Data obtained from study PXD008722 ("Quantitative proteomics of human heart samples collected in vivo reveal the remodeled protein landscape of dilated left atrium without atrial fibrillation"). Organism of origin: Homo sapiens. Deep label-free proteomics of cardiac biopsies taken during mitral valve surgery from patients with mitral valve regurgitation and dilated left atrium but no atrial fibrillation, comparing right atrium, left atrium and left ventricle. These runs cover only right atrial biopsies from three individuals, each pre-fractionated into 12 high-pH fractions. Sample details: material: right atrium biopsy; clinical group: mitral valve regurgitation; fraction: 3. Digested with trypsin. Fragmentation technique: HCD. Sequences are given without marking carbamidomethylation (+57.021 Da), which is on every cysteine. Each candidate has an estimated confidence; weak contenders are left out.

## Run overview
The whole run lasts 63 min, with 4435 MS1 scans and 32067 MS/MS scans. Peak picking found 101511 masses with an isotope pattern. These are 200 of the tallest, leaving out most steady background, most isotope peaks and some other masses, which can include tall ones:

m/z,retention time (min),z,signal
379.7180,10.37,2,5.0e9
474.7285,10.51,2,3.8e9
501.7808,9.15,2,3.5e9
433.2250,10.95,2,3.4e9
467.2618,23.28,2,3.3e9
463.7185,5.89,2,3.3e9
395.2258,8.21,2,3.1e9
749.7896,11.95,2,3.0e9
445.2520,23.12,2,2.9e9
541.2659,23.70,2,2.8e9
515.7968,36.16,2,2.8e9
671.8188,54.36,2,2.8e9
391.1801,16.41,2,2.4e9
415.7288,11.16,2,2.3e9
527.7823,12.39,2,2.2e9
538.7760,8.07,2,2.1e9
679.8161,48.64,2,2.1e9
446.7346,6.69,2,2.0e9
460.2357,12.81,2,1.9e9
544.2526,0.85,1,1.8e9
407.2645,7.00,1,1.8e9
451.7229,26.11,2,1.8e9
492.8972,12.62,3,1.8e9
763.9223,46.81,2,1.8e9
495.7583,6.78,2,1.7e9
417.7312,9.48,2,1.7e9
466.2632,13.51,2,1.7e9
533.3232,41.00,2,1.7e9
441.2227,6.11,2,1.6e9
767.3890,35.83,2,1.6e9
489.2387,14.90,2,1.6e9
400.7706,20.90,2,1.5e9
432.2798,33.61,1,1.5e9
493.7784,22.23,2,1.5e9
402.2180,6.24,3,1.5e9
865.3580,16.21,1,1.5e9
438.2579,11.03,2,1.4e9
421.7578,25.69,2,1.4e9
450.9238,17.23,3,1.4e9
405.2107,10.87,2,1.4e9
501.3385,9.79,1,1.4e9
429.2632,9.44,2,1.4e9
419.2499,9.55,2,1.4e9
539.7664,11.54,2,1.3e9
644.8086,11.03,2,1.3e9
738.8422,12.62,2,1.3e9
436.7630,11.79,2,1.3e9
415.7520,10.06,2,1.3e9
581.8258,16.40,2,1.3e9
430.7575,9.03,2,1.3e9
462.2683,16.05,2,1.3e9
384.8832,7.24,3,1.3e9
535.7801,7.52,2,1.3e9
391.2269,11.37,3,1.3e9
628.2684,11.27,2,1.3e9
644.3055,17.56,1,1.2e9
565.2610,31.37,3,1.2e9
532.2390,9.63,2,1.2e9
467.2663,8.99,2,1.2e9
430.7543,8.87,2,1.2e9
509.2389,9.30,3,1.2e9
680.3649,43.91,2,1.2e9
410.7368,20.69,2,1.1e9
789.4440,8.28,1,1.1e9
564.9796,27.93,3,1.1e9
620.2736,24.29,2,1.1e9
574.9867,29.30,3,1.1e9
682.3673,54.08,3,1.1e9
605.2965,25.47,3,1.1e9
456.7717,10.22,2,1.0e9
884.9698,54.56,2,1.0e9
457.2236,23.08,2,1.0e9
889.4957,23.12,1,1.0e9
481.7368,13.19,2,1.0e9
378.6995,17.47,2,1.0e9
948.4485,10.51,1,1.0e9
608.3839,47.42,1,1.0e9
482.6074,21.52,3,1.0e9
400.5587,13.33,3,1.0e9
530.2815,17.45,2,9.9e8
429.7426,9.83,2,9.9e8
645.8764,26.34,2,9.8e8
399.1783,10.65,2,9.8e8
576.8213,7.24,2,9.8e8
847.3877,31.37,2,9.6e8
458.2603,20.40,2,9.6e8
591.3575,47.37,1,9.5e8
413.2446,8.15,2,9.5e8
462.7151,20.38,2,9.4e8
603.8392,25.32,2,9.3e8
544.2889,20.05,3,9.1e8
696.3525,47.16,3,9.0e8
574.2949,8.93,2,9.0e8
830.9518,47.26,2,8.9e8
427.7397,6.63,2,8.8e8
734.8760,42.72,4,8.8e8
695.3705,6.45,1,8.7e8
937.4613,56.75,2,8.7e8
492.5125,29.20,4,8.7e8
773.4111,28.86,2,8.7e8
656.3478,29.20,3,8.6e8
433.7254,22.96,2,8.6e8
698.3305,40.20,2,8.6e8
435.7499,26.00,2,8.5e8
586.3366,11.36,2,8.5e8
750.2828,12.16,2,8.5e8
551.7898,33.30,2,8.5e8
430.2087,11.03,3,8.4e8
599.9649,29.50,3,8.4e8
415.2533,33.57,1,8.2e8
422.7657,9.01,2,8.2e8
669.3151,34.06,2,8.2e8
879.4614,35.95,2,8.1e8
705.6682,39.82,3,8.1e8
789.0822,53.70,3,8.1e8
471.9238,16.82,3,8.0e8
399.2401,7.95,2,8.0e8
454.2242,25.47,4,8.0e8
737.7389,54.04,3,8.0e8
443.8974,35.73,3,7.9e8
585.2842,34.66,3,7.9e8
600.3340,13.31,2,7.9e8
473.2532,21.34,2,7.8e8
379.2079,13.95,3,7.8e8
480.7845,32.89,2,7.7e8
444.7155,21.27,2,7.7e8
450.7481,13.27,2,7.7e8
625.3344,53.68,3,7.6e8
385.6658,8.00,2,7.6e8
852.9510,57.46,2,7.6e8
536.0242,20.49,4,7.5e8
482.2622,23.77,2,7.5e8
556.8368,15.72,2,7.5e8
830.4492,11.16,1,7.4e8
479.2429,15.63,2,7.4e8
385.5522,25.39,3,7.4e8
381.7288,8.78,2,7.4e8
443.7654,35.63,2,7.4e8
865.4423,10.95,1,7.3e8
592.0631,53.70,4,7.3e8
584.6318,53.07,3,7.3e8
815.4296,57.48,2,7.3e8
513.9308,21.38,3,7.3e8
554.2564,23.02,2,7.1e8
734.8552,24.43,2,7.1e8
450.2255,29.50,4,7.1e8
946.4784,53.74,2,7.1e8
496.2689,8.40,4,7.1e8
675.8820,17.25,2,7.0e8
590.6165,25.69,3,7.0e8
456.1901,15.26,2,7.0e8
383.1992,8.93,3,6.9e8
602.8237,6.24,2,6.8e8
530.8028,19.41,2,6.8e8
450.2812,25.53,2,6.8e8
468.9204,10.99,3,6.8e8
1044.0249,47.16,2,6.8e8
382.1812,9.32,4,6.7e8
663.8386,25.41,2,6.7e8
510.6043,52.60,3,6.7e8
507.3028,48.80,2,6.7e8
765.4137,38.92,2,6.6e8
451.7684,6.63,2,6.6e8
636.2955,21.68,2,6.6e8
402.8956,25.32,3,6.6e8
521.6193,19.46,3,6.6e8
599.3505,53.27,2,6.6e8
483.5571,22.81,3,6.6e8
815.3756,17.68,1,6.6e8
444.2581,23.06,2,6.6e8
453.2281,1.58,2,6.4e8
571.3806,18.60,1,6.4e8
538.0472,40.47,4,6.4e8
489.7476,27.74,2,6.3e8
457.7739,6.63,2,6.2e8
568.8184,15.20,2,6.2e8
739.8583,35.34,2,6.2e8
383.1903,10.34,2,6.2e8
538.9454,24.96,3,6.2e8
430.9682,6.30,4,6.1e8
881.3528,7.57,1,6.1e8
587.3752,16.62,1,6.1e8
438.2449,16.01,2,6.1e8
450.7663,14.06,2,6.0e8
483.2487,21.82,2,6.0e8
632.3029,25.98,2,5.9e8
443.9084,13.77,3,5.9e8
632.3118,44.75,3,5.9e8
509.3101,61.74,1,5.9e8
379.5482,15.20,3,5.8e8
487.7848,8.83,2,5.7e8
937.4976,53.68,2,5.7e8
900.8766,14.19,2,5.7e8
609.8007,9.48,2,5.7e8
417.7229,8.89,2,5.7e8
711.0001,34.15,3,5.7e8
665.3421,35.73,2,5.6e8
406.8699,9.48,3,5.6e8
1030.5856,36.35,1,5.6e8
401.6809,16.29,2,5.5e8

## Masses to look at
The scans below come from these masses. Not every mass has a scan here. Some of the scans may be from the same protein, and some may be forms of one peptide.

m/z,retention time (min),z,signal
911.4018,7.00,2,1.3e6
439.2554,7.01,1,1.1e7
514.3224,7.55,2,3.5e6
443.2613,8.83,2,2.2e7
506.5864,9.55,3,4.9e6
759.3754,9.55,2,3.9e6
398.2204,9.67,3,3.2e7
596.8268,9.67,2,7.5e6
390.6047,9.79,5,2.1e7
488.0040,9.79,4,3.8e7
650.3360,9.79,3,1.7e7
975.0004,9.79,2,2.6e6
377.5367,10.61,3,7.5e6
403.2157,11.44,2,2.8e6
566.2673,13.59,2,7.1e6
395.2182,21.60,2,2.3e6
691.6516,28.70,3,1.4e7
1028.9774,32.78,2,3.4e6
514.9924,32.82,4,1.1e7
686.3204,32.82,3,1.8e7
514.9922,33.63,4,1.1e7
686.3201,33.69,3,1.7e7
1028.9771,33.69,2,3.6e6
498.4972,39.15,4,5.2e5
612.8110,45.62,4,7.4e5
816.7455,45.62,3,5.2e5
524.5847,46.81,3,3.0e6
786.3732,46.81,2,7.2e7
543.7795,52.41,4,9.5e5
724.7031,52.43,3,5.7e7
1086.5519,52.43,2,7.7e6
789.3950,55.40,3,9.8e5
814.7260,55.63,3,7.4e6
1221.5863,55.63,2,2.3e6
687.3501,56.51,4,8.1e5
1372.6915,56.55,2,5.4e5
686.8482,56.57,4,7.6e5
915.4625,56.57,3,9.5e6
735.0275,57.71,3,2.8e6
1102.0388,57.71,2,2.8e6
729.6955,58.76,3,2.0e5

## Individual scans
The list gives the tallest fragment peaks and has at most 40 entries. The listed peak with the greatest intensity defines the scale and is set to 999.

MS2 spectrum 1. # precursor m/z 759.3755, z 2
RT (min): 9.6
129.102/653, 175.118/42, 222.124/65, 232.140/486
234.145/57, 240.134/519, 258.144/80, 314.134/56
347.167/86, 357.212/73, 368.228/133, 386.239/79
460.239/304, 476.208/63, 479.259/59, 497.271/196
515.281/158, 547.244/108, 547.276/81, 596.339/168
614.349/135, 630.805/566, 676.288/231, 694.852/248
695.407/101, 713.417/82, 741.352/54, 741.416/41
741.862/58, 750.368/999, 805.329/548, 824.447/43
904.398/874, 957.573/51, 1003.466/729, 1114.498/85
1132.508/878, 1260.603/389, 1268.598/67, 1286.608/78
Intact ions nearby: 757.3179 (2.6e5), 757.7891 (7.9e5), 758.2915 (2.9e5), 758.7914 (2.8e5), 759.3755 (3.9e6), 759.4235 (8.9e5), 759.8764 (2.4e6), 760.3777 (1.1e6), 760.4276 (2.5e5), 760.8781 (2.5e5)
Proposed sequence: EKKEVVEEAEN(+0.98)GR
Certainty: 0.99
Peak identities:
* 175.118 = y(1)
* 232.140 = y(2)
* 347.167 = y(3)
* 476.208 = y(4)
* 547.244 = y(5)
* 676.288 = y(6)
* 805.329 = y(7)
* 904.398 = y(8)
* 1003.466 = y(9)
* 1132.508 = y(10)
* 1260.603 = y(11)
* 630.805 = y(11)++
* 694.852 = y(12)++
* 258.144 = b(2)
* 386.239 = b(3)
* 515.281 = b(4)
* 614.349 = b(5)
* 713.417 = b(6)
* 357.212 = b(6)++
* 1286.608 = b(11)
* 1114.498 = y(10)-H2O
* 240.134 = b(2)-H2O
* 368.228 = b(3)-H2O
* 497.271 = b(4)-H2O
* 596.339 = b(5)-H2O
* 695.407 = b(6)-H2O
* 824.447 = b(7)-H2O
* 1268.598 = b(11)-H2O
* 750.368 = precursor-H2O++

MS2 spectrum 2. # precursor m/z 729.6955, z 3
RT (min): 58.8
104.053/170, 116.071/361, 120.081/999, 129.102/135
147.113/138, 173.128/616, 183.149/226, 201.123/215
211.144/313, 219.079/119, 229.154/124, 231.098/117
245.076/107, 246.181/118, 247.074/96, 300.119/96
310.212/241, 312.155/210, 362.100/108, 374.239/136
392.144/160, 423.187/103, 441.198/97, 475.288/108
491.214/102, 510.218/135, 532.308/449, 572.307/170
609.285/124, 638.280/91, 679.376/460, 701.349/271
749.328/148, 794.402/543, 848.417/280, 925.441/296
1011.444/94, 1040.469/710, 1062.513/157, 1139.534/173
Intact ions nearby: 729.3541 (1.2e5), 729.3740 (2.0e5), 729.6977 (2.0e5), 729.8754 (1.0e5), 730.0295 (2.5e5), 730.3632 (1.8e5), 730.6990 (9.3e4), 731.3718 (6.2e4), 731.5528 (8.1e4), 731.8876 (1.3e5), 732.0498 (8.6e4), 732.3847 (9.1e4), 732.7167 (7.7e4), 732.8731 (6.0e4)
Proposed sequence: SLPIVFDEFVDMDFGTGAVK
Certainty: 0.99
Peak identities:
* 147.113 = y(1)
* 246.181 = y(2)
* 374.239 = y(4)
* 475.288 = y(5)
* 532.308 = y(6)
* 679.376 = y(7)
* 794.402 = y(8)
* 925.441 = y(9)
* 1040.469 = y(10)
* 1139.534 = y(11)
* 201.123 = b(2)
* 129.102 = y(1)-H2O
* 229.154 = y(2)-NH3
* 173.128 = a(2)
* 183.149 = internal LP-CO
* 211.144 = internal LP
* 219.079 = internal DM-CO
* 245.076 = internal DE
* 247.074 = internal DM
* 310.212 = internal PIV
* 362.100 = internal DMD
* 392.144 = internal FDE
* 491.214 = internal VFDE
* 572.307 = internal PIVFD
* 701.349 = internal PIVFDE
* 104.053 = imm(M)
* 120.081 = imm(F)

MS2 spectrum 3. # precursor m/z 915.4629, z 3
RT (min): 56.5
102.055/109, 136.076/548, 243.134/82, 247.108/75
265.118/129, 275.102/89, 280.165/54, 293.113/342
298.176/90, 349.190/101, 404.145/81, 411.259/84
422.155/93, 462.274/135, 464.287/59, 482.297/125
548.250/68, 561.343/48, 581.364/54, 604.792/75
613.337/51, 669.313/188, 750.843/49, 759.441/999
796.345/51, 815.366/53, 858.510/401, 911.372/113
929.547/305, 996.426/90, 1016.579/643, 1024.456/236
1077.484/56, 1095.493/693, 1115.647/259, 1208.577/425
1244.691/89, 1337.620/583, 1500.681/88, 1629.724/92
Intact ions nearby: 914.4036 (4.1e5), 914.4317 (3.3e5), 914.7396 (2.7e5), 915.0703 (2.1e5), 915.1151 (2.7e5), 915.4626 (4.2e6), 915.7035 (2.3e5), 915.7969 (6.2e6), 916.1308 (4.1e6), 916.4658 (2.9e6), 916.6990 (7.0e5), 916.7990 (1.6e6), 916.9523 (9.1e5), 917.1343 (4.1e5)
Proposed sequence: VDIDDHTDLAIEYEVSAVPTVLAMK
Certainty: 0.99
Peak identities:
* 349.190 = y(3)
* 462.274 = y(4)
* 561.343 = y(5)
* 759.441 = y(7)
* 858.510 = y(8)
* 929.547 = y(9)
* 1016.579 = y(10)
* 1115.647 = y(11)
* 1244.691 = y(12)
* 796.345 = b(7)
* 911.372 = b(8)
* 1024.456 = b(9)
* 1095.493 = b(10)
* 548.250 = b(10)++
* 1208.577 = b(11)
* 604.792 = b(11)++
* 1337.620 = b(12)
* 669.313 = b(12)++
* 1500.681 = b(13)
* 750.843 = b(13)++
* 1629.724 = b(14)
* 815.366 = b(14)++
* 1077.484 = b(10)-H2O
* 243.134 = internal IE
* 265.118 = internal EY-CO
* 275.102 = internal EY-H2O
* 280.165 = internal VPT-H2O
* 293.113 = internal EY
* 298.176 = internal VPT
* 404.145 = internal EYE-H2O
* 411.259 = internal PTVL
* 422.155 = internal EYE
* 482.297 = internal PTVLA
* 613.337 = internal PTVLAM
* 102.055 = imm(E)
* 136.076 = imm(Y)

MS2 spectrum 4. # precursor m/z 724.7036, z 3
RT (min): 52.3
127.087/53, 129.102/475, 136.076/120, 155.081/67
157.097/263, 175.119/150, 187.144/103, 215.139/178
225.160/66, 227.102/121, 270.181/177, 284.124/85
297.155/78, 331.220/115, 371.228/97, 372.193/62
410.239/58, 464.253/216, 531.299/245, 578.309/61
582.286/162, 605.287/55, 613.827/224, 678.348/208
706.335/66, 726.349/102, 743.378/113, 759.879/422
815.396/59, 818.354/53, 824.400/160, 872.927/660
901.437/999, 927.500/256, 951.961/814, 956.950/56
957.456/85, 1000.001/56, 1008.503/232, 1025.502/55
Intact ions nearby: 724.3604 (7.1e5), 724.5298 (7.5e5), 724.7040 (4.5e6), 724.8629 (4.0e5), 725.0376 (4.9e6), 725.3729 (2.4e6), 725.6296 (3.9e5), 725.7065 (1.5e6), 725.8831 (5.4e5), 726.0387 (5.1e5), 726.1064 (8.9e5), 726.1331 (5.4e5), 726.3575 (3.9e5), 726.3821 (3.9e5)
Proposed sequence: GVLTGPEYEALDALPDAERR
Certainty: 0.99
Peak identities:
* 175.119 = y(1)
* 331.220 = y(2)
* 531.299 = y(4)
* 743.378 = y(6)
* 372.193 = y(6)++
* 927.500 = y(8)
* 464.253 = y(8)++
* 578.309 = y(10)++
* 613.827 = y(11)++
* 678.348 = y(12)++
* 759.879 = y(13)++
* 824.400 = y(14)++
* 872.927 = y(15)++
* 901.437 = y(16)++
* 951.961 = y(17)++
* 1008.503 = y(18)++
* 157.097 = b(2)
* 270.181 = b(3)
* 371.228 = b(4)
* 726.349 = y(6)-NH3
* 1025.502 = y(9)-NH3
* 815.396 = y(14)-H2O++
* 410.239 = b(5)-H2O
* 129.102 = a(2)
* 127.087 = internal GP-CO
* 155.081 = internal GP
* 187.144 = internal LT-CO
* 215.139 = internal LT
* 227.102 = internal PE
* 284.124 = internal GPE
* 136.076 = imm(Y)

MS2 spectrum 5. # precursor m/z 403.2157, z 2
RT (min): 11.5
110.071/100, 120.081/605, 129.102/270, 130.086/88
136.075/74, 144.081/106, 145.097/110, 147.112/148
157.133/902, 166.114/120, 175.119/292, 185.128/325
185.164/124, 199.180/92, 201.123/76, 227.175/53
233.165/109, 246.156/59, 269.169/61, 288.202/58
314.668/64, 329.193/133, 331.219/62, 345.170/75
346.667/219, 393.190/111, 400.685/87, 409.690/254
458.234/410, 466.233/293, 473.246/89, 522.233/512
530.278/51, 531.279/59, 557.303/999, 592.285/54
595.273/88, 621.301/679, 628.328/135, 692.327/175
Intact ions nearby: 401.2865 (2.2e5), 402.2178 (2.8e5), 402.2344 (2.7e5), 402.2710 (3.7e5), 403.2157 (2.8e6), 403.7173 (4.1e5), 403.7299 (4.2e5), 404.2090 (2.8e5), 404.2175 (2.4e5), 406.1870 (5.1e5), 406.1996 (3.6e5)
Proposed sequence: ALVEM(+15.99)AR
Certainty: 0.95
Peak identities:
* 175.119 = y(1)
* 246.156 = y(2)
* 393.190 = y(3)
* 522.233 = y(4)
* 621.301 = y(5)
* 185.128 = b(2)
* 329.193 = y(3)-CH4SO
* 458.234 = y(4)-CH4SO
* 557.303 = y(5)-CH4SO
* 157.133 = a(2)

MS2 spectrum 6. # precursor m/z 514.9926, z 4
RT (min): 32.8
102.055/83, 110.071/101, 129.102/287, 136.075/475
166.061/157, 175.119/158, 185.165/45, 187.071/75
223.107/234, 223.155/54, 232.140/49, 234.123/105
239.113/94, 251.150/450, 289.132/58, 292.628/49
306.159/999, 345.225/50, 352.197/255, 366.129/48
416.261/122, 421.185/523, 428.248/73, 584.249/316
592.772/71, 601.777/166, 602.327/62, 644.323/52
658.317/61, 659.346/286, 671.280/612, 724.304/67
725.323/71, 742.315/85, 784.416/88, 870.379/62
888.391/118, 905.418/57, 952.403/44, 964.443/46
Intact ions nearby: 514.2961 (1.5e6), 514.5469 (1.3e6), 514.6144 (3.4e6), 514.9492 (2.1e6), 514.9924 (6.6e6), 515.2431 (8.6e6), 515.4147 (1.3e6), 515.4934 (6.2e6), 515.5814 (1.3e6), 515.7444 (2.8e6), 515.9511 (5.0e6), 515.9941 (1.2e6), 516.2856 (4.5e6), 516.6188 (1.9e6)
Proposed sequence: IHTPM(+15.99)EYKGELASYDMR
Certainty: 0.99
Peak identities:
* 175.119 = y(1)
* 306.159 = y(2)
* 421.185 = y(3)
* 584.249 = y(4)
* 292.628 = y(4)++
* 671.280 = y(5)
* 742.315 = y(6)
* 251.150 = b(2)
* 352.197 = b(3)
* 725.323 = b(6)
* 888.391 = b(7)
* 601.777 = b(10)++
* 658.317 = b(11)++
* 289.132 = y(2)-NH3
* 724.304 = y(6)-H2O
* 870.379 = b(7)-H2O
* 592.772 = b(10)-H2O++
* 223.155 = a(2)
* 187.071 = internal GE
* 239.113 = internal HT
* 366.129 = internal SYD
* 428.248 = internal KGEL
* 102.055 = imm(E)
* 110.071 = imm(H)
* 136.075 = imm(Y)

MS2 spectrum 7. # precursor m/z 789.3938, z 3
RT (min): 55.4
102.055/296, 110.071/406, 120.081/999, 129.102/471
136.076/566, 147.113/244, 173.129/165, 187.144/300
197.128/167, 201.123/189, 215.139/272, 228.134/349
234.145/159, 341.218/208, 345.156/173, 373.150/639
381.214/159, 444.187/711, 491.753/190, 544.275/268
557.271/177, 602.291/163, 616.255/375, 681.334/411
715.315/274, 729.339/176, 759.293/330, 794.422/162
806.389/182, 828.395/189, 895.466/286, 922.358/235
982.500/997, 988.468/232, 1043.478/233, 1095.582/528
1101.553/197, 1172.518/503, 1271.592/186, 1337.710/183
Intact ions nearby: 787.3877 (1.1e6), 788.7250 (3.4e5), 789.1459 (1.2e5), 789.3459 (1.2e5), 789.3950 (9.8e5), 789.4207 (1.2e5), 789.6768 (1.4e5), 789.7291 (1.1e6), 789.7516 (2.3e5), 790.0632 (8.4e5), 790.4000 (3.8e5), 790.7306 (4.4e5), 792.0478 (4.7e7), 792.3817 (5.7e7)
Proposed sequence: (-17.03)-QNFALGKGDEEVISTLHYFSK
Certainty: 0.99
Peak identities:
* 147.113 = y(1)
* 234.145 = y(2)
* 381.214 = y(3)
* 544.275 = y(4)
* 681.334 = y(5)
* 794.422 = y(6)
* 895.466 = y(7)
* 982.500 = y(8)
* 491.753 = y(8)++
* 1095.582 = y(9)
* 373.150 = b(3)
* 444.187 = b(4)
* 557.271 = b(5)
* 1043.478 = b(10)
* 1172.518 = b(11)
* 1271.592 = b(12)
* 129.102 = y(1)-H2O
* 345.156 = a(3)
* 173.129 = internal IS-CO
* 187.144 = internal TL-CO
* 197.128 = internal TL-H2O
* 201.123 = internal IS
* 215.139 = internal TL
* 102.055 = imm(E)
* 110.071 = imm(H)
* 120.081 = imm(F)
* 136.076 = imm(Y)

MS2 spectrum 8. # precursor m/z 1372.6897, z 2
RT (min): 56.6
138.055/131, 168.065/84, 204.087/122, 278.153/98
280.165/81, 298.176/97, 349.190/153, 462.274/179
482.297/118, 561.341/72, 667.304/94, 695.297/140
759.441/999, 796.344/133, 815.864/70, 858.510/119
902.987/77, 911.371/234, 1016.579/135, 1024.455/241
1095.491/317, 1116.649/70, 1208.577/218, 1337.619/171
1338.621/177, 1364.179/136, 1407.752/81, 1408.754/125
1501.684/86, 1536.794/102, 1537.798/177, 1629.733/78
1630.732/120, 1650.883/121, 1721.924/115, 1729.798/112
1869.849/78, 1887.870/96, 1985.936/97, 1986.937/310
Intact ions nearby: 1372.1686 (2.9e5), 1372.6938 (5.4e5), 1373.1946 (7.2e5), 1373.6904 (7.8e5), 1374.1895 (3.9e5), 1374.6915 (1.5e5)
The same neutral mass as scan 3, in a different charge state and at about the same time. Shared peaks include that scan's b(12), b(14), y(3), y(4), y(5), y(7), y(8) and y(10).
Proposed sequence: VDIDDHTDLAIEYEVSAVPTVLAMK
Certainty: 0.99
Peak identities:
* 278.153 = y(2)
* 349.190 = y(3)
* 462.274 = y(4)
* 561.341 = y(5)
* 759.441 = y(7)
* 858.510 = y(8)
* 1016.579 = y(10)
* 1407.752 = y(13)
* 1536.794 = y(14)
* 695.297 = b(6)
* 796.344 = b(7)
* 911.371 = b(8)
* 1024.455 = b(9)
* 1095.491 = b(10)
* 1208.577 = b(11)
* 1337.619 = b(12)
* 1629.733 = b(14)
* 1985.936 = b(18)
* 667.304 = a(6)
* 1364.179 = precursor-NH3++
* 280.165 = internal VPT-H2O
* 298.176 = internal VPT
* 482.297 = internal PTVLA
* 1338.621 = b(12) isotope
* 1408.754 = y(13) isotope
* 1537.798 = y(14) isotope
* 1630.732 = b(14) isotope

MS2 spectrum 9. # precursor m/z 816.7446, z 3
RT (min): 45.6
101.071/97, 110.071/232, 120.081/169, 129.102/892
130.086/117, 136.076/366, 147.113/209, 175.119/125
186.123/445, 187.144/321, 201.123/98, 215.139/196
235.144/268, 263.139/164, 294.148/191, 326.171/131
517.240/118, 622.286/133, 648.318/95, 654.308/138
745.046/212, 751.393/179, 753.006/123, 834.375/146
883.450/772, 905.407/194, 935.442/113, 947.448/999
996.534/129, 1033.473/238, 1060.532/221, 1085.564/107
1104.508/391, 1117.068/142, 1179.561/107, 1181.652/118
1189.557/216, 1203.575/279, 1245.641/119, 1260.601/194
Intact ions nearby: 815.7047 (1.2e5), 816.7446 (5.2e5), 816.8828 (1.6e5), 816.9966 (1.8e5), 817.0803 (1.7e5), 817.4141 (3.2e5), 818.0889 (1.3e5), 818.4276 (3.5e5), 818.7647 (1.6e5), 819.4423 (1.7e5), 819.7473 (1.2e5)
Proposed sequence: VYFHTDAAQAVGKIPLDVNDM(+15.99)K
Certainty: 0.99
Peak identities:
* 147.113 = y(1)
* 294.148 = y(2)
* 622.286 = y(5)
* 947.448 = y(8)
* 1060.532 = y(9)
* 1245.641 = y(11)
* 263.139 = b(2)
* 648.318 = b(5)
* 834.375 = b(7)
* 905.407 = b(8)
* 1033.473 = b(9)
* 517.240 = b(9)++
* 1104.508 = b(10)
* 1203.575 = b(11)
* 1260.601 = b(12)
* 751.393 = b(14)++
* 129.102 = y(1)-H2O
* 130.086 = y(1)-NH3
* 883.450 = y(8)-CH4SO
* 996.534 = y(9)-CH4SO
* 1181.652 = y(11)-CH4SO
* 235.144 = a(2)
* 186.123 = internal GK
* 326.171 = internal PLD
* 654.308 = internal PLDVND
* 101.071 = imm(Q)
* 110.071 = imm(H)
* 120.081 = imm(F)
* 136.076 = imm(Y)

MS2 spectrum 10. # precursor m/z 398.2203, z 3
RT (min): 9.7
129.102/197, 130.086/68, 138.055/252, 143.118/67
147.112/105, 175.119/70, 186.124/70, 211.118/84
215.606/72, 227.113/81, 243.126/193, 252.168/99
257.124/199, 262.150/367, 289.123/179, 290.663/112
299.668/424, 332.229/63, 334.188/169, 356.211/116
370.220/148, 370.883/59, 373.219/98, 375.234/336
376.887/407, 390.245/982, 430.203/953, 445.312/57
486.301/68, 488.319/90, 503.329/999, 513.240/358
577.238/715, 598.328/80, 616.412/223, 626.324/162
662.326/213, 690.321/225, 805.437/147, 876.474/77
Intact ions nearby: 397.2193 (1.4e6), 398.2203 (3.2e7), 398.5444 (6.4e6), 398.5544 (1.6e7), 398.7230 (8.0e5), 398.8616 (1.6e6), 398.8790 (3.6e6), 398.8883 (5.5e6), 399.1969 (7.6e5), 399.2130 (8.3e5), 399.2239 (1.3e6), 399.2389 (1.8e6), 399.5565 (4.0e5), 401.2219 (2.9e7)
Proposed sequence: ARSDM(+15.99)LLSRK
Certainty: 0.99
Peak identities:
* 147.112 = y(1)
* 390.245 = y(3)
* 503.329 = y(4)
* 252.168 = y(4)++
* 616.412 = y(5)
* 430.203 = b(4)
* 215.606 = b(4)++
* 577.238 = b(5)
* 289.123 = b(5)++
* 690.321 = b(6)
* 129.102 = y(1)-H2O
* 130.086 = y(1)-NH3
* 373.219 = y(3)-NH3
* 486.301 = y(4)-NH3
* 211.118 = b(2)-NH3
* 513.240 = b(5)-CH4SO
* 626.324 = b(6)-CH4SO
* 662.326 = a(6)
* 376.887 = precursor-CH4SO+++
Another precursor seems to contribute: AM(+15.99)VASGSELGKK (3+), giving y(3) 332.229, y(4) 445.312, y(8) 805.437, y(9) 876.474

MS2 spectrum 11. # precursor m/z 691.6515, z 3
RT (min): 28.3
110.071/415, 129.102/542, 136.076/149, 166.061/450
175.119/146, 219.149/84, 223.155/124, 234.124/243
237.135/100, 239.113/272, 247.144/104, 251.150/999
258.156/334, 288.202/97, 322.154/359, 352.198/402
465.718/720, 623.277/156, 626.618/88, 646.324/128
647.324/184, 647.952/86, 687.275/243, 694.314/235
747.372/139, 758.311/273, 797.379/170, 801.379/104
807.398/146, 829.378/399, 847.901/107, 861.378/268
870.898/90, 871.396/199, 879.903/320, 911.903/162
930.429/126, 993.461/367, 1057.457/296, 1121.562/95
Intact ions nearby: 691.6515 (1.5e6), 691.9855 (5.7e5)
Compared with scan 6, the neutral mass is about 15.99 Da heavier. Recurring here: scan 6's b(2), b(3) and y(1). Shifted by that mass: scan 6's y(2) to 322.154, y(5) to 687.275, y(6) to 758.311.
Proposed sequence: IHTPM(+15.99)EYKGELASYDM(+15.99)R
Certainty: 0.99
Peak identities:
* 175.119 = y(1)
* 322.154 = y(2)
* 687.275 = y(5)
* 758.311 = y(6)
* 871.396 = y(7)
* 1057.457 = y(9)
* 861.378 = y(14)++
* 911.903 = y(15)++
* 251.150 = b(2)
* 352.198 = b(3)
* 258.156 = y(2)-CH4SO
* 623.277 = y(5)-CH4SO
* 694.314 = y(6)-CH4SO
* 807.398 = y(7)-CH4SO
* 993.461 = y(9)-CH4SO
* 1121.562 = y(10)-CH4SO
* 829.378 = y(14)-CH4SO++
* 879.903 = y(15)-CH4SO++
* 223.155 = a(2)
* 239.113 = internal HT
* 110.071 = imm(H)
* 136.076 = imm(Y)

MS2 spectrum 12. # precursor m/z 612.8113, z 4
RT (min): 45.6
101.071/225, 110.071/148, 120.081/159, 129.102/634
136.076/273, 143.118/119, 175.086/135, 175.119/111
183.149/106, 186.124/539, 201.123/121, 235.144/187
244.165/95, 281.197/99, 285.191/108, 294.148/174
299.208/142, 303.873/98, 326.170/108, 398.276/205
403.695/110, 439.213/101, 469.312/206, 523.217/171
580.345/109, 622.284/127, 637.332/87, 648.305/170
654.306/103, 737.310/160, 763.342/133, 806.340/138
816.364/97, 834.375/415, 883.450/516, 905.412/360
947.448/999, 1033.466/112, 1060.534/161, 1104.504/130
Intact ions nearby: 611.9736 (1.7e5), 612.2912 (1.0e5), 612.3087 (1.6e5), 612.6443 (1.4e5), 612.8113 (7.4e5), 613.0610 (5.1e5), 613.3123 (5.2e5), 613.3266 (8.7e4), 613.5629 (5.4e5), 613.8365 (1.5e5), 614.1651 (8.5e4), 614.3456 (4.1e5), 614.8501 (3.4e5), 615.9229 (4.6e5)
Same neutral mass as scan 9, in a different charge state and at about the same time. Recurring here: scan 9's b(7), b(8), b(9), b(10), y(2), y(5), y(8) and y(9).
Proposed sequence: VYFHTDAAQAVGKIPLDVNDM(+15.99)K
Certainty: 0.99
Peak identities:
* 294.148 = y(2)
* 523.217 = y(4)
* 622.284 = y(5)
* 737.310 = y(6)
* 947.448 = y(8)
* 1060.534 = y(9)
* 648.305 = b(5)
* 763.342 = b(6)
* 834.375 = b(7)
* 905.412 = b(8)
* 1033.466 = b(9)
* 1104.504 = b(10)
* 129.102 = y(1)-H2O
* 883.450 = y(8)-CH4SO
* 816.364 = b(7)-H2O
* 235.144 = a(2)
* 186.124 = internal GK
* 285.191 = internal VGK
* 299.208 = internal GKI
* 326.170 = internal PLD
* 398.276 = internal VGKI
* 654.306 = internal PLDVND
* 101.071 = imm(Q)
* 110.071 = imm(H)
* 120.081 = imm(F)
* 136.076 = imm(Y)

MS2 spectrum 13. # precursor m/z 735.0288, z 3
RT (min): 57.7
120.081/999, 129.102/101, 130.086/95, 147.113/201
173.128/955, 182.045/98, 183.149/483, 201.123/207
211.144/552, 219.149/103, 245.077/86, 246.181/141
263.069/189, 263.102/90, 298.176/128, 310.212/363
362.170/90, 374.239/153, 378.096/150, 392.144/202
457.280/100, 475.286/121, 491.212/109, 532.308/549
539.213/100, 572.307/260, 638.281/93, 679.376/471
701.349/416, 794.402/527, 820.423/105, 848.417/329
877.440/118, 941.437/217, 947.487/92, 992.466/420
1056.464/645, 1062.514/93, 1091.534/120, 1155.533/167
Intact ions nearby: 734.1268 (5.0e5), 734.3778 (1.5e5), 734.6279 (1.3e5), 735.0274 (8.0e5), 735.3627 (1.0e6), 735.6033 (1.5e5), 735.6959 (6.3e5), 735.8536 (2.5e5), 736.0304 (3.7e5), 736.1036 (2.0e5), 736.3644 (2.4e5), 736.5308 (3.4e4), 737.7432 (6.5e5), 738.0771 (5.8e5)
Compared with scan 2, the neutral mass is about 16.00 Da heavier. Shared peaks include scan 2's b(2), y(1), y(2), y(4), y(5), y(6), y(7) and y(8). Shifted by that mass: scan 2's y(9) to 941.437, y(10) to 1056.464, y(11) to 1155.533.
Proposed sequence: SLPIVFDEFVDM(+15.99)DFGTGAVK
Certainty: 0.99
Peak identities:
* 147.113 = y(1)
* 246.181 = y(2)
* 374.239 = y(4)
* 475.286 = y(5)
* 532.308 = y(6)
* 679.376 = y(7)
* 794.402 = y(8)
* 941.437 = y(9)
* 1056.464 = y(10)
* 1155.533 = y(11)
* 201.123 = b(2)
* 298.176 = b(3)
* 129.102 = y(1)-H2O
* 130.086 = y(1)-NH3
* 457.280 = y(5)-H2O
* 877.440 = y(9)-CH4SO
* 992.466 = y(10)-CH4SO
* 1091.534 = y(11)-CH4SO
* 173.128 = a(2)
* 183.149 = internal LP-CO
* 211.144 = internal LP
* 245.077 = internal DE
* 263.069 = internal DM(+15.99)
* 263.102 = internal FD
* 310.212 = internal PIV
* 362.170 = internal VFD
* 378.096 = internal DM(+15.99)D
* 392.144 = internal FDE
* 491.212 = internal VFDE
* 539.213 = internal FDEF
* 572.307 = internal PIVFD
* 701.349 = internal PIVFDE
* 120.081 = imm(F)

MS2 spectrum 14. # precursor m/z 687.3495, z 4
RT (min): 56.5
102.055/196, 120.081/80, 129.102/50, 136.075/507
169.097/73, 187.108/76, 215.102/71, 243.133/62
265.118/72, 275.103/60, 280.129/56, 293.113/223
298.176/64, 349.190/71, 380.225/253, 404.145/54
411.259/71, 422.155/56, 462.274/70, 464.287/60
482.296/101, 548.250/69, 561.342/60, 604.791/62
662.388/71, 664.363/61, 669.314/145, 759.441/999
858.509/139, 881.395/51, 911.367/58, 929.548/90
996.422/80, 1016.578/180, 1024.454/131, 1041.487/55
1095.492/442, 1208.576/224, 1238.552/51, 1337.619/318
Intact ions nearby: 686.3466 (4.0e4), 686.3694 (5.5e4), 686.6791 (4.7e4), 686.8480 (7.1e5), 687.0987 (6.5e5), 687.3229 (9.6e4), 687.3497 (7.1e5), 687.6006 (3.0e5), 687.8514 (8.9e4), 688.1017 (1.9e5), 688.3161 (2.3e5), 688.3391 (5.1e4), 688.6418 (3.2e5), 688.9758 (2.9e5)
Proposed sequence: VDIDDHTDLAIEYEVSAVPTVLAMK at M+2
Certainty: 0.99
Peak identities:
* 349.190 = y(3)
* 462.274 = y(4)
* 561.342 = y(5)
* 662.388 = y(6)
* 759.441 = y(7)
* 380.225 = y(7)++
* 858.509 = y(8)
* 929.548 = y(9)
* 1016.578 = y(10)
* 215.102 = b(2)
* 911.367 = b(8)
* 1024.454 = b(9)
* 1095.492 = b(10)
* 548.250 = b(10)++
* 1208.576 = b(11)
* 604.791 = b(11)++
* 1337.619 = b(12)
* 669.314 = b(12)++
* 129.102 = y(1)-H2O
* 187.108 = a(2)
* 243.133 = internal IE
* 265.118 = internal EY-CO
* 275.103 = internal EY-H2O
* 293.113 = internal EY
* 298.176 = internal VPT
* 404.145 = internal EYE-H2O
* 411.259 = internal PTVL
* 422.155 = internal EYE
* 482.296 = internal PTVLA
* 102.055 = imm(E)
* 136.075 = imm(Y)

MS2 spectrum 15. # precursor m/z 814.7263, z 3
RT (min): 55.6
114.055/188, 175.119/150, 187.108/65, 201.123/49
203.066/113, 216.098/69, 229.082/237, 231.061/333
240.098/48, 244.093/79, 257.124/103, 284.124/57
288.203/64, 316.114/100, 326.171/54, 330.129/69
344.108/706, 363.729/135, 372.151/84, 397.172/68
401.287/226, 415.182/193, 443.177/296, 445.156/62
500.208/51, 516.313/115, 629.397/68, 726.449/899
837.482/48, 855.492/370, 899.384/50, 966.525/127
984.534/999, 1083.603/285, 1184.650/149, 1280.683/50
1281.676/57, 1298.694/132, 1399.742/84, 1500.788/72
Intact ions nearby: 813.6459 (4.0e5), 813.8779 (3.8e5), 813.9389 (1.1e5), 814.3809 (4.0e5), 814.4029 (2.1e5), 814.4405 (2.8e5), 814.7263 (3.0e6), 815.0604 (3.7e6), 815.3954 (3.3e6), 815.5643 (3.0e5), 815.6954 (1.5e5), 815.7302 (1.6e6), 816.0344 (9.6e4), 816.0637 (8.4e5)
Proposed sequence: (+42.01)-ADDVDQQQTTNTVEEPLDLIR
Certainty: 0.99
Peak identities:
* 175.119 = y(1)
* 288.203 = y(2)
* 401.287 = y(3)
* 516.313 = y(4)
* 629.397 = y(5)
* 726.449 = y(6)
* 363.729 = y(6)++
* 855.492 = y(7)
* 984.534 = y(8)
* 1083.603 = y(9)
* 1184.650 = y(10)
* 1298.694 = y(11)
* 1399.742 = y(12)
* 1500.788 = y(13)
* 114.055 = b(1)
* 229.082 = b(2)
* 344.108 = b(3)
* 443.177 = b(4)
* 837.482 = y(7)-H2O
* 966.525 = y(8)-H2O
* 1280.683 = y(11)-H2O
* 1281.676 = y(11)-NH3
* 316.114 = a(3)
* 415.182 = a(4)
* 201.123 = internal TV
* 203.066 = internal DD-CO
* 216.098 = internal TN
* 231.061 = internal DD
* 244.093 = internal DQ
* 257.124 = internal QQ
* 326.171 = internal PLD
* 330.129 = internal DDV
* 372.151 = internal DQQ
* 445.156 = internal DDVD
* 500.208 = internal DQQQ

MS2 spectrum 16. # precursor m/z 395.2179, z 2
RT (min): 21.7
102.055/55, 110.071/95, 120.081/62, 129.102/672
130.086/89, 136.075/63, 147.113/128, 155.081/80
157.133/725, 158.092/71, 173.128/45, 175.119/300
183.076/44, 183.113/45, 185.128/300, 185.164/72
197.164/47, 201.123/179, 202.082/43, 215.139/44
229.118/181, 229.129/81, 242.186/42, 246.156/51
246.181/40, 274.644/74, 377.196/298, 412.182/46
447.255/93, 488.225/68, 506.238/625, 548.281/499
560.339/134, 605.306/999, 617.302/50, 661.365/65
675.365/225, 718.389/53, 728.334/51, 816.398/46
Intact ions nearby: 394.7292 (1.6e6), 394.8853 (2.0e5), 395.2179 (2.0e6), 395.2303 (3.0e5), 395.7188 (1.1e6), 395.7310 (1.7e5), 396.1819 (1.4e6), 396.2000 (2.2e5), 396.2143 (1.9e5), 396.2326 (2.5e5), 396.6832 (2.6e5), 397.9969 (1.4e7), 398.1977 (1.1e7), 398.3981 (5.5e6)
Compared with scan 5, the neutral mass is about 16.00 Da lighter. The peaks in common include scan 5's b(2), y(1) and y(2). Shifted by that mass: that scan's y(3) to 377.196, y(4) to 506.238, y(5) to 605.306.
Proposed sequence: ALVEMAR
Certainty: 0.99
Peak identities:
* 175.119 = y(1)
* 246.156 = y(2)
* 377.196 = y(3)
* 506.238 = y(4)
* 605.306 = y(5)
* 718.389 = y(6)
* 185.128 = b(2)
* 158.092 = y(1)-NH3
* 229.129 = y(2)-NH3
* 488.225 = y(4)-H2O
* 157.133 = a(2)
* 201.123 = internal VE-CO
* 229.118 = internal VE
* 102.055 = imm(E)

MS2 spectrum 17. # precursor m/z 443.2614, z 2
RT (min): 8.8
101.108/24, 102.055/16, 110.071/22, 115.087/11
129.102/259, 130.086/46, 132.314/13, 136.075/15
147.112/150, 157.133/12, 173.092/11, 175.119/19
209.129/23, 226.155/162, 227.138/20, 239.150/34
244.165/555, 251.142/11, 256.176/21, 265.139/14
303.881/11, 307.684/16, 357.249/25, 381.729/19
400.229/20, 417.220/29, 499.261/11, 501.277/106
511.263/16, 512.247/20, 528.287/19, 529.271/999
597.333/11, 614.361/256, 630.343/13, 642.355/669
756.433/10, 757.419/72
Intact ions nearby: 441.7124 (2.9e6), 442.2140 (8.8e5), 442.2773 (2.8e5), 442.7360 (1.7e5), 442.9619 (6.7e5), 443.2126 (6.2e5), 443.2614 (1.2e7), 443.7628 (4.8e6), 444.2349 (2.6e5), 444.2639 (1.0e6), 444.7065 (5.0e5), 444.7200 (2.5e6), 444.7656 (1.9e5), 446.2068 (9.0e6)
Proposed sequence: VRGSEIPK
Certainty: 0.99
Peak identities:
* 147.112 = y(1)
* 244.165 = y(2)
* 357.249 = y(3)
* 630.343 = y(6)
* 256.176 = b(2)
* 400.229 = b(4)
* 529.271 = b(5)
* 265.139 = b(5)++
* 642.355 = b(6)
* 129.102 = y(1)-H2O
* 130.086 = y(1)-NH3
* 226.155 = y(2)-H2O
* 227.138 = y(2)-NH3
* 239.150 = b(2)-NH3
* 511.263 = b(5)-H2O
* 512.247 = b(5)-NH3
* 501.277 = a(5)
* 614.361 = a(6)
* 101.108 = imm(K)
* 102.055 = imm(E)

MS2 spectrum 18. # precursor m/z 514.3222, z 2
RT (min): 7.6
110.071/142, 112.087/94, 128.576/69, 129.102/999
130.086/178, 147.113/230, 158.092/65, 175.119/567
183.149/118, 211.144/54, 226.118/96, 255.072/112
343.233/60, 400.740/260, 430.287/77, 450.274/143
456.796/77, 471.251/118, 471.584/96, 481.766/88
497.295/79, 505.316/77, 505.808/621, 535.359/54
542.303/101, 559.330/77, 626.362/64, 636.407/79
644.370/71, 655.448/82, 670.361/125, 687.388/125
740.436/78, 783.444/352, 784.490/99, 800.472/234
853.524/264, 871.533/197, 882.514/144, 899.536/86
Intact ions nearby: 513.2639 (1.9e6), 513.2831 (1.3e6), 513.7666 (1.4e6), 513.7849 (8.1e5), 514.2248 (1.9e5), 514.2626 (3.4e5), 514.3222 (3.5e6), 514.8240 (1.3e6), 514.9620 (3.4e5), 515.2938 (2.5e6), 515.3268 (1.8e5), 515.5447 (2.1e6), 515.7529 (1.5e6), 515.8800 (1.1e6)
Proposed sequence: KVLQEVRR
Certainty: 0.99
Peak identities:
* 175.119 = y(1)
* 430.287 = y(3)
* 559.330 = y(4)
* 687.388 = y(5)
* 800.472 = y(6)
* 400.740 = y(6)++
* 899.536 = y(7)
* 450.274 = y(7)++
* 853.524 = b(7)
* 158.092 = y(1)-NH3
* 542.303 = y(4)-NH3
* 670.361 = y(5)-NH3
* 783.444 = y(6)-NH3
* 882.514 = y(7)-NH3
* 211.144 = b(2)-NH3
* 505.316 = precursor-H2O++
* 505.808 = precursor-NH3++
* 112.087 = imm(R-NH3)

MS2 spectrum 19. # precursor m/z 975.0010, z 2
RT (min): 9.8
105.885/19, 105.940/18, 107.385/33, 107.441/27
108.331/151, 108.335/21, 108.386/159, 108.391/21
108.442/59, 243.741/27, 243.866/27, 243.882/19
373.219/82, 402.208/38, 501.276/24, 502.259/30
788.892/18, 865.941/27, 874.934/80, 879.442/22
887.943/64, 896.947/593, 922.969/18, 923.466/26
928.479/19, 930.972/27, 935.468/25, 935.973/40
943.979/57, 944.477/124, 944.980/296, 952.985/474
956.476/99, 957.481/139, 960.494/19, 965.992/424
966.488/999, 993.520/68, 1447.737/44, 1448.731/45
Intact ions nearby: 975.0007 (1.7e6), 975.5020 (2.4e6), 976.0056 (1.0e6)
Proposed sequence: STGRVPTQEPTHREPTR
Certainty: 0.90
Peak identities:
* 373.219 = y(3)
* 502.259 = y(4)
* 993.520 = y(8)
* 1448.731 = y(12)
* 402.208 = b(4)
* 501.276 = b(5)
* 956.476 = b(9)
* 1447.737 = b(13)
* 788.892 = b(14)++
* 887.943 = b(16)++
* 879.442 = y(7)-NH3
* 922.969 = y(16)-NH3++
* 928.479 = a(9)
* 965.992 = precursor-H2O++
* 966.488 = precursor-NH3++
* 923.466 = y(16)-NH3++ isotope

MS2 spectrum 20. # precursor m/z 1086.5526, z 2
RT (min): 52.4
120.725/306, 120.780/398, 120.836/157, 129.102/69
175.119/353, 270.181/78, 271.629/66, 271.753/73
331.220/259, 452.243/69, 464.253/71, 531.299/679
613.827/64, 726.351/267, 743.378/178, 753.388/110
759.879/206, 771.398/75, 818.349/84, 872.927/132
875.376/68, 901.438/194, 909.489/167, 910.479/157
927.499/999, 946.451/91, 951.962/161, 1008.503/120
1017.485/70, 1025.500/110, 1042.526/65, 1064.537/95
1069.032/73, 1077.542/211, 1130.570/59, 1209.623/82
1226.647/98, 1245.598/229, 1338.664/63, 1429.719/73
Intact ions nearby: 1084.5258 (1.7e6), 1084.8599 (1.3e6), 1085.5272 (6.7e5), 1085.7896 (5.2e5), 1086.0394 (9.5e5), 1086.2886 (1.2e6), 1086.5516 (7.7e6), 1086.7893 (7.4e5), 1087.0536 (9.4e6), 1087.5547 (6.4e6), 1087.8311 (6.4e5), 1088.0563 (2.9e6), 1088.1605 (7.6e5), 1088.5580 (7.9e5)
The same neutral mass as scan 4, at another charge and at about the same time. Shared peaks include scan 4's y(6), y(8), y(11)++, y(13)++, y(15)++, y(16)++, y(17)++ and y(18)++.
Proposed sequence: GVLTGPEYEALDALPDAERR
Certainty: 0.99
Peak identities:
* 175.119 = y(1)
* 331.220 = y(2)
* 531.299 = y(4)
* 743.378 = y(6)
* 927.499 = y(8)
* 1042.526 = y(9)
* 1226.647 = y(11)
* 613.827 = y(11)++
* 759.879 = y(13)++
* 872.927 = y(15)++
* 901.438 = y(16)++
* 951.962 = y(17)++
* 1008.503 = y(18)++
* 270.181 = b(3)
* 946.451 = b(9)
* 1017.485 = b(10)
* 1130.570 = b(11)
* 1245.598 = b(12)
* 1429.719 = b(14)
* 726.351 = y(6)-NH3
* 909.489 = y(8)-H2O
* 910.479 = y(8)-NH3
* 1025.500 = y(9)-NH3
* 1209.623 = y(11)-NH3
* 1338.664 = y(12)-NH3
* 129.102 = a(2)
* 1077.542 = precursor-H2O++

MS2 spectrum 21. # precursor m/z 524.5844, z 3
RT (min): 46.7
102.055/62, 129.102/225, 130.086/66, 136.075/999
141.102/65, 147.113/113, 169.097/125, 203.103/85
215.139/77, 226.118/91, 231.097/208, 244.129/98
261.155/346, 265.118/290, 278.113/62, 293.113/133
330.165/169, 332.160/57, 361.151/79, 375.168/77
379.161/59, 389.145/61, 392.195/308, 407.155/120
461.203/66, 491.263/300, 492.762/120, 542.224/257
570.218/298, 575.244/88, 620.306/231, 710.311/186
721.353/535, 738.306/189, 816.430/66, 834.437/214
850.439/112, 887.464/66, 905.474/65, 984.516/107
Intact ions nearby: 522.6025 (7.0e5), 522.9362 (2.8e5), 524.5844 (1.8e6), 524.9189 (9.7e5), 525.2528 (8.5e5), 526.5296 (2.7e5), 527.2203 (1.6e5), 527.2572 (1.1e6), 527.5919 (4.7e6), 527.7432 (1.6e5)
Proposed sequence: YEGGYPALTEVMNK
Certainty: 0.99
Peak identities:
* 147.113 = y(1)
* 261.155 = y(2)
* 392.195 = y(3)
* 491.263 = y(4)
* 620.306 = y(5)
* 721.353 = y(6)
* 834.437 = y(7)
* 905.474 = y(8)
* 293.113 = b(2)
* 407.155 = b(4)
* 570.218 = b(5)
* 738.306 = b(7)
* 129.102 = y(1)-H2O
* 130.086 = y(1)-NH3
* 244.129 = y(2)-NH3
* 375.168 = y(3)-NH3
* 816.430 = y(7)-H2O
* 887.464 = y(8)-H2O
* 984.516 = y(9)-H2O
* 492.762 = y(9)-H2O++
* 389.145 = b(4)-H2O
* 265.118 = a(2)
* 379.161 = a(4)
* 542.224 = a(5)
* 710.311 = a(7)
* 141.102 = internal PA-CO
* 169.097 = internal PA
* 203.103 = internal TE-CO
* 215.139 = internal LT
* 231.097 = internal TE
* 278.113 = internal GGY
* 330.165 = internal TEV
* 332.160 = internal YPA
* 461.203 = internal TEVM
* 102.055 = imm(E)
* 136.075 = imm(Y)

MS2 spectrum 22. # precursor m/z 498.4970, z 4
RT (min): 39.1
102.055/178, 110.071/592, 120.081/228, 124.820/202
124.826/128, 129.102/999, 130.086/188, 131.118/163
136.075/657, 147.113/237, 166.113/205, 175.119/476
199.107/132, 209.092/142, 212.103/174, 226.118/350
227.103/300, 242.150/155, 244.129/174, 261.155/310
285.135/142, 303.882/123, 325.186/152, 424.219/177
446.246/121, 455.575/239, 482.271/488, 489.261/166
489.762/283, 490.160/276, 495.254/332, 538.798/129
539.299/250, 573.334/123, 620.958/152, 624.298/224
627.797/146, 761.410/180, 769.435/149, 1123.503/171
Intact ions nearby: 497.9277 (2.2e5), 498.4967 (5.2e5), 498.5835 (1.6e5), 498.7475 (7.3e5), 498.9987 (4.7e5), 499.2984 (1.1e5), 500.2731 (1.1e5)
Proposed sequence: LQFHN(+0.98)VKPECLEAYNK
Certainty: 0.90
Peak identities:
* 147.113 = y(1)
* 261.155 = y(2)
* 424.219 = y(3)
* 495.254 = y(4)
* 624.298 = y(5)
* 1123.503 = y(9)
* 242.150 = b(2)
* 627.797 = b(10)++
* 129.102 = y(1)-H2O
* 130.086 = y(1)-NH3
* 244.129 = y(2)-NH3
* 102.055 = imm(E)
* 110.071 = imm(H)
* 120.081 = imm(F)
* 136.075 = imm(Y)

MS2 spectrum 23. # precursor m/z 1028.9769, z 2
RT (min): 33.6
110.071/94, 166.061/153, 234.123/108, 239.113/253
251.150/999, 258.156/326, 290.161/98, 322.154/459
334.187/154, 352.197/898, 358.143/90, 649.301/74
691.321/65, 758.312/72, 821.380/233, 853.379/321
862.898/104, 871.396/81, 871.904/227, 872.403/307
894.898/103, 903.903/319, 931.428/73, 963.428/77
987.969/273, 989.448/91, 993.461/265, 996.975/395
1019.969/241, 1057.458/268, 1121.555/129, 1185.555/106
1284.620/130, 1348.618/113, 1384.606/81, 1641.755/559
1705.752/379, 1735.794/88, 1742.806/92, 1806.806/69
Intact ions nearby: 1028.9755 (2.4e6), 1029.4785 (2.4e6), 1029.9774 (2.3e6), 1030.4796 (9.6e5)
Relative to scan 11, this peptide measures about 15.99 Da lighter. Shared peaks include scan 11's b(2), b(3), y(2), y(6), y(7) and y(9). Moved by the same mass, divided by the ion's charge: scan 11's y(14)++ to 853.379, y(15)++ to 903.903.
Proposed sequence: IHTPMEYKGELASYDM(+15.99)R
Certainty: 0.99
Peak identities:
* 322.154 = y(2)
* 758.312 = y(6)
* 871.396 = y(7)
* 1057.458 = y(9)
* 1185.555 = y(10)
* 1348.618 = y(11)
* 1705.752 = y(14)
* 853.379 = y(14)++
* 1806.806 = y(15)
* 903.903 = y(15)++
* 251.150 = b(2)
* 352.197 = b(3)
* 872.403 = b(7)
* 1735.794 = b(15)
* 258.156 = y(2)-CH4SO
* 993.461 = y(9)-CH4SO
* 1121.555 = y(10)-CH4SO
* 1284.620 = y(11)-CH4SO
* 1641.755 = y(14)-CH4SO
* 821.380 = y(14)-CH4SO++
* 1742.806 = y(15)-CH4SO
* 871.904 = y(15)-CH4SO++
* 894.898 = y(15)-H2O++
* 963.428 = y(16)-H2O++
* 334.187 = b(3)-H2O
* 691.321 = b(6)-H2O
* 996.975 = precursor-CH4SO++
* 1019.969 = precursor-H2O++
* 239.113 = internal HT
* 358.143 = internal PME
* 649.301 = internal PMEYK
* 110.071 = imm(H)

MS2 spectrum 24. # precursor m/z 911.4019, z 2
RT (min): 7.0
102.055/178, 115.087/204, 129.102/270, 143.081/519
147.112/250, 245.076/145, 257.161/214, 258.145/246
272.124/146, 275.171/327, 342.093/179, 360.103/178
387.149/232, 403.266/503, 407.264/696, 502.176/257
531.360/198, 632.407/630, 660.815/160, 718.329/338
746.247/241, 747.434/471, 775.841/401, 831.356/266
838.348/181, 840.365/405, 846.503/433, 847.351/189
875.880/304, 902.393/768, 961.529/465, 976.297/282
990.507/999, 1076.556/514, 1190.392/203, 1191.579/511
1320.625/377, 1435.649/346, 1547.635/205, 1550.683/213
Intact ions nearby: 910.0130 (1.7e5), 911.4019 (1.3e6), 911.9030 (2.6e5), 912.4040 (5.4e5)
Proposed sequence: AAEDDEDDDVDTKKQK
Certainty: 0.99
Peak identities:
* 147.112 = y(1)
* 275.171 = y(2)
* 403.266 = y(3)
* 531.360 = y(4)
* 632.407 = y(5)
* 747.434 = y(6)
* 846.503 = y(7)
* 961.529 = y(8)
* 1076.556 = y(9)
* 1191.579 = y(10)
* 1320.625 = y(11)
* 660.815 = y(11)++
* 1435.649 = y(12)
* 718.329 = y(12)++
* 1550.683 = y(13)
* 775.841 = y(13)++
* 840.365 = y(14)++
* 875.880 = y(15)++
* 143.081 = b(2)
* 272.124 = b(3)
* 387.149 = b(4)
* 502.176 = b(5)
* 746.247 = b(7)
* 976.297 = b(9)
* 1190.392 = b(11)
* 1547.635 = b(14)
* 838.348 = b(15)++
* 129.102 = y(1)-H2O
* 257.161 = y(2)-H2O
* 258.145 = y(2)-NH3
* 831.356 = y(14)-H2O++
* 115.087 = a(2)
* 902.393 = precursor-H2O++
* 245.076 = internal ED
* 342.093 = internal EDD-H2O
* 360.103 = internal EDD
* 102.055 = imm(E)

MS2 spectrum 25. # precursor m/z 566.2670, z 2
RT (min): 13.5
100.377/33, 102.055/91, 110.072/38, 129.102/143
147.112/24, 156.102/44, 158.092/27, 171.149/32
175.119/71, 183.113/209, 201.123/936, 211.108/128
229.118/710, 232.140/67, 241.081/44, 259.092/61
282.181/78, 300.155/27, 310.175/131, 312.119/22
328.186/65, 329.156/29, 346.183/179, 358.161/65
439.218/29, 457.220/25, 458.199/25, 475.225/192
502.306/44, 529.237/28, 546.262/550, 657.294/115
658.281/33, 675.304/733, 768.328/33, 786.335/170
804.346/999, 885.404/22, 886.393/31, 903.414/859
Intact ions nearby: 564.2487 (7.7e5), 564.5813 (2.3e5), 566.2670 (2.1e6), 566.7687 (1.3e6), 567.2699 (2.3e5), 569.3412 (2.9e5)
Proposed sequence: EVVEEAENGR
Certainty: 0.99
Peak identities:
* 175.119 = y(1)
* 232.140 = y(2)
* 346.183 = y(3)
* 475.225 = y(4)
* 546.262 = y(5)
* 675.304 = y(6)
* 804.346 = y(7)
* 903.414 = y(8)
* 229.118 = b(2)
* 328.186 = b(3)
* 158.092 = y(1)-NH3
* 329.156 = y(3)-NH3
* 458.199 = y(4)-NH3
* 529.237 = y(5)-NH3
* 657.294 = y(6)-H2O
* 658.281 = y(6)-NH3
* 786.335 = y(7)-H2O
* 885.404 = y(8)-H2O
* 886.393 = y(8)-NH3
* 211.108 = b(2)-H2O
* 310.175 = b(3)-H2O
* 439.218 = b(4)-H2O
* 102.055 = a(1)
* 201.123 = a(2)
* 241.081 = internal EE-H2O
* 259.092 = internal EE
* 358.161 = internal VEE

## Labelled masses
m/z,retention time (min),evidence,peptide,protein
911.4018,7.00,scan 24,AAEDDEDDDVDTKKQK,PTMA
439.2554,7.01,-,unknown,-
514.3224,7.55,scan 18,KVLQEVRR,TMT1B
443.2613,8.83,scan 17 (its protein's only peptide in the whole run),VRGSEIPK,TSNAX (rests on one peptide)
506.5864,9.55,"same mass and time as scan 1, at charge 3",EKKEVVEEAEN(+0.98)GR,PTMA
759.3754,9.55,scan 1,EKKEVVEEAEN(+0.98)GR,PTMA
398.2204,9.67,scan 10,ARSDM(+15.99)LLSRK,NIPSNAP2
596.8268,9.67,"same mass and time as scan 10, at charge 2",ARSDM(+15.99)LLSRK,NIPSNAP2
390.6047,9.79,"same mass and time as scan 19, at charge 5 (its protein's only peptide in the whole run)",STGRVPTQEPTHREPTR,KANK2 (rests on one peptide)
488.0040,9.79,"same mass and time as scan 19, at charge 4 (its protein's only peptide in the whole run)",STGRVPTQEPTHREPTR,KANK2 (rests on one peptide)
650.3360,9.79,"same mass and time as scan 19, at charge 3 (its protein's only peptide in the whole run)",STGRVPTQEPTHREPTR,KANK2 (rests on one peptide)
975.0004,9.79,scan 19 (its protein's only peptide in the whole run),STGRVPTQEPTHREPTR,KANK2 (rests on one peptide)
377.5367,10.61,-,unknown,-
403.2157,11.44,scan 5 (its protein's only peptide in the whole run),ALVEM(+15.99)AR,IRF3 (rests on one peptide)
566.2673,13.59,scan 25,EVVEEAENGR,PTMA
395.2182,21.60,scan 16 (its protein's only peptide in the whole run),ALVEMAR,IRF3 (rests on one peptide)
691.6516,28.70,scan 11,IHTPM(+15.99)EYKGELASYDM(+15.99)R,IDH3B
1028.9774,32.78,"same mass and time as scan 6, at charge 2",IHTPM(+15.99)EYKGELASYDMR,IDH3B
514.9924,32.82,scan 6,IHTPM(+15.99)EYKGELASYDMR,IDH3B
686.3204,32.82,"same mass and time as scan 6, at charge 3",IHTPM(+15.99)EYKGELASYDMR,IDH3B
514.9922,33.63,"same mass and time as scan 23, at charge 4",IHTPMEYKGELASYDM(+15.99)R,IDH3B
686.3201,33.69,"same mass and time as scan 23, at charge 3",IHTPMEYKGELASYDM(+15.99)R,IDH3B
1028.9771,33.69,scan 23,IHTPMEYKGELASYDM(+15.99)R,IDH3B
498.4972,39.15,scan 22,LQFHN(+0.98)VKPECLEAYNK,NIPSNAP2
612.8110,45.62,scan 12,VYFHTDAAQAVGKIPLDVNDM(+15.99)K,NFS1
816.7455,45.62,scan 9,VYFHTDAAQAVGKIPLDVNDM(+15.99)K,NFS1
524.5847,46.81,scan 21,YEGGYPALTEVMNK,NIPSNAP2
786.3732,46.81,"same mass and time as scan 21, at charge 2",YEGGYPALTEVMNK,NIPSNAP2
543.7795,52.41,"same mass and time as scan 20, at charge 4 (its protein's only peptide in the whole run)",GVLTGPEYEALDALPDAERR,NOL3 (rests on one peptide)
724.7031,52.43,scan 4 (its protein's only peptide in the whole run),GVLTGPEYEALDALPDAERR,NOL3 (rests on one peptide)
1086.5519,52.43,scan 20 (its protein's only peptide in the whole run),GVLTGPEYEALDALPDAERR,NOL3 (rests on one peptide)
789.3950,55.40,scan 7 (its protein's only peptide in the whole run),(-17.03)-QNFALGKGDEEVISTLHYFSK,APPL2 (rests on one peptide)
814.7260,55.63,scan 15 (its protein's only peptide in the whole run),(+42.01)-ADDVDQQQTTNTVEEPLDLIR,LSM3 (rests on one peptide)
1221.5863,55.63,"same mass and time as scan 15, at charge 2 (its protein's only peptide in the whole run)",(+42.01)-ADDVDQQQTTNTVEEPLDLIR,LSM3 (rests on one peptide)
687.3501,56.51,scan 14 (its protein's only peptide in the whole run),VDIDDHTDLAIEYEVSAVPTVLAMK at M+2,TXN2 (rests on one peptide)
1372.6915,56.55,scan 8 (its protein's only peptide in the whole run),VDIDDHTDLAIEYEVSAVPTVLAMK,TXN2 (rests on one peptide)
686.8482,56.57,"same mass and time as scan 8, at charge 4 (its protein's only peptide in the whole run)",VDIDDHTDLAIEYEVSAVPTVLAMK,TXN2 (rests on one peptide)
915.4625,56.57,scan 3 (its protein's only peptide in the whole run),VDIDDHTDLAIEYEVSAVPTVLAMK,TXN2 (rests on one peptide)
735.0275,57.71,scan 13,SLPIVFDEFVDM(+15.99)DFGTGAVK,VARS1
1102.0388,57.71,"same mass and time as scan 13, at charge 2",SLPIVFDEFVDM(+15.99)DFGTGAVK,VARS1
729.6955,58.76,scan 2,SLPIVFDEFVDMDFGTGAVK,VARS1

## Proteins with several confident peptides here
- Scans 1, 24 and 25: 3 peptides of Prothymosin alpha (PTMA, P06454). These scans cover residues 19-31 and 91-106 of its 111 residues.
- Scans 10, 21 and 22: 3 peptides of Protein NipSnap homolog 2 (NIPSNAP2, O75323). These scans cover residues 76-91, 130-143 and 156-165 of its 286 residues.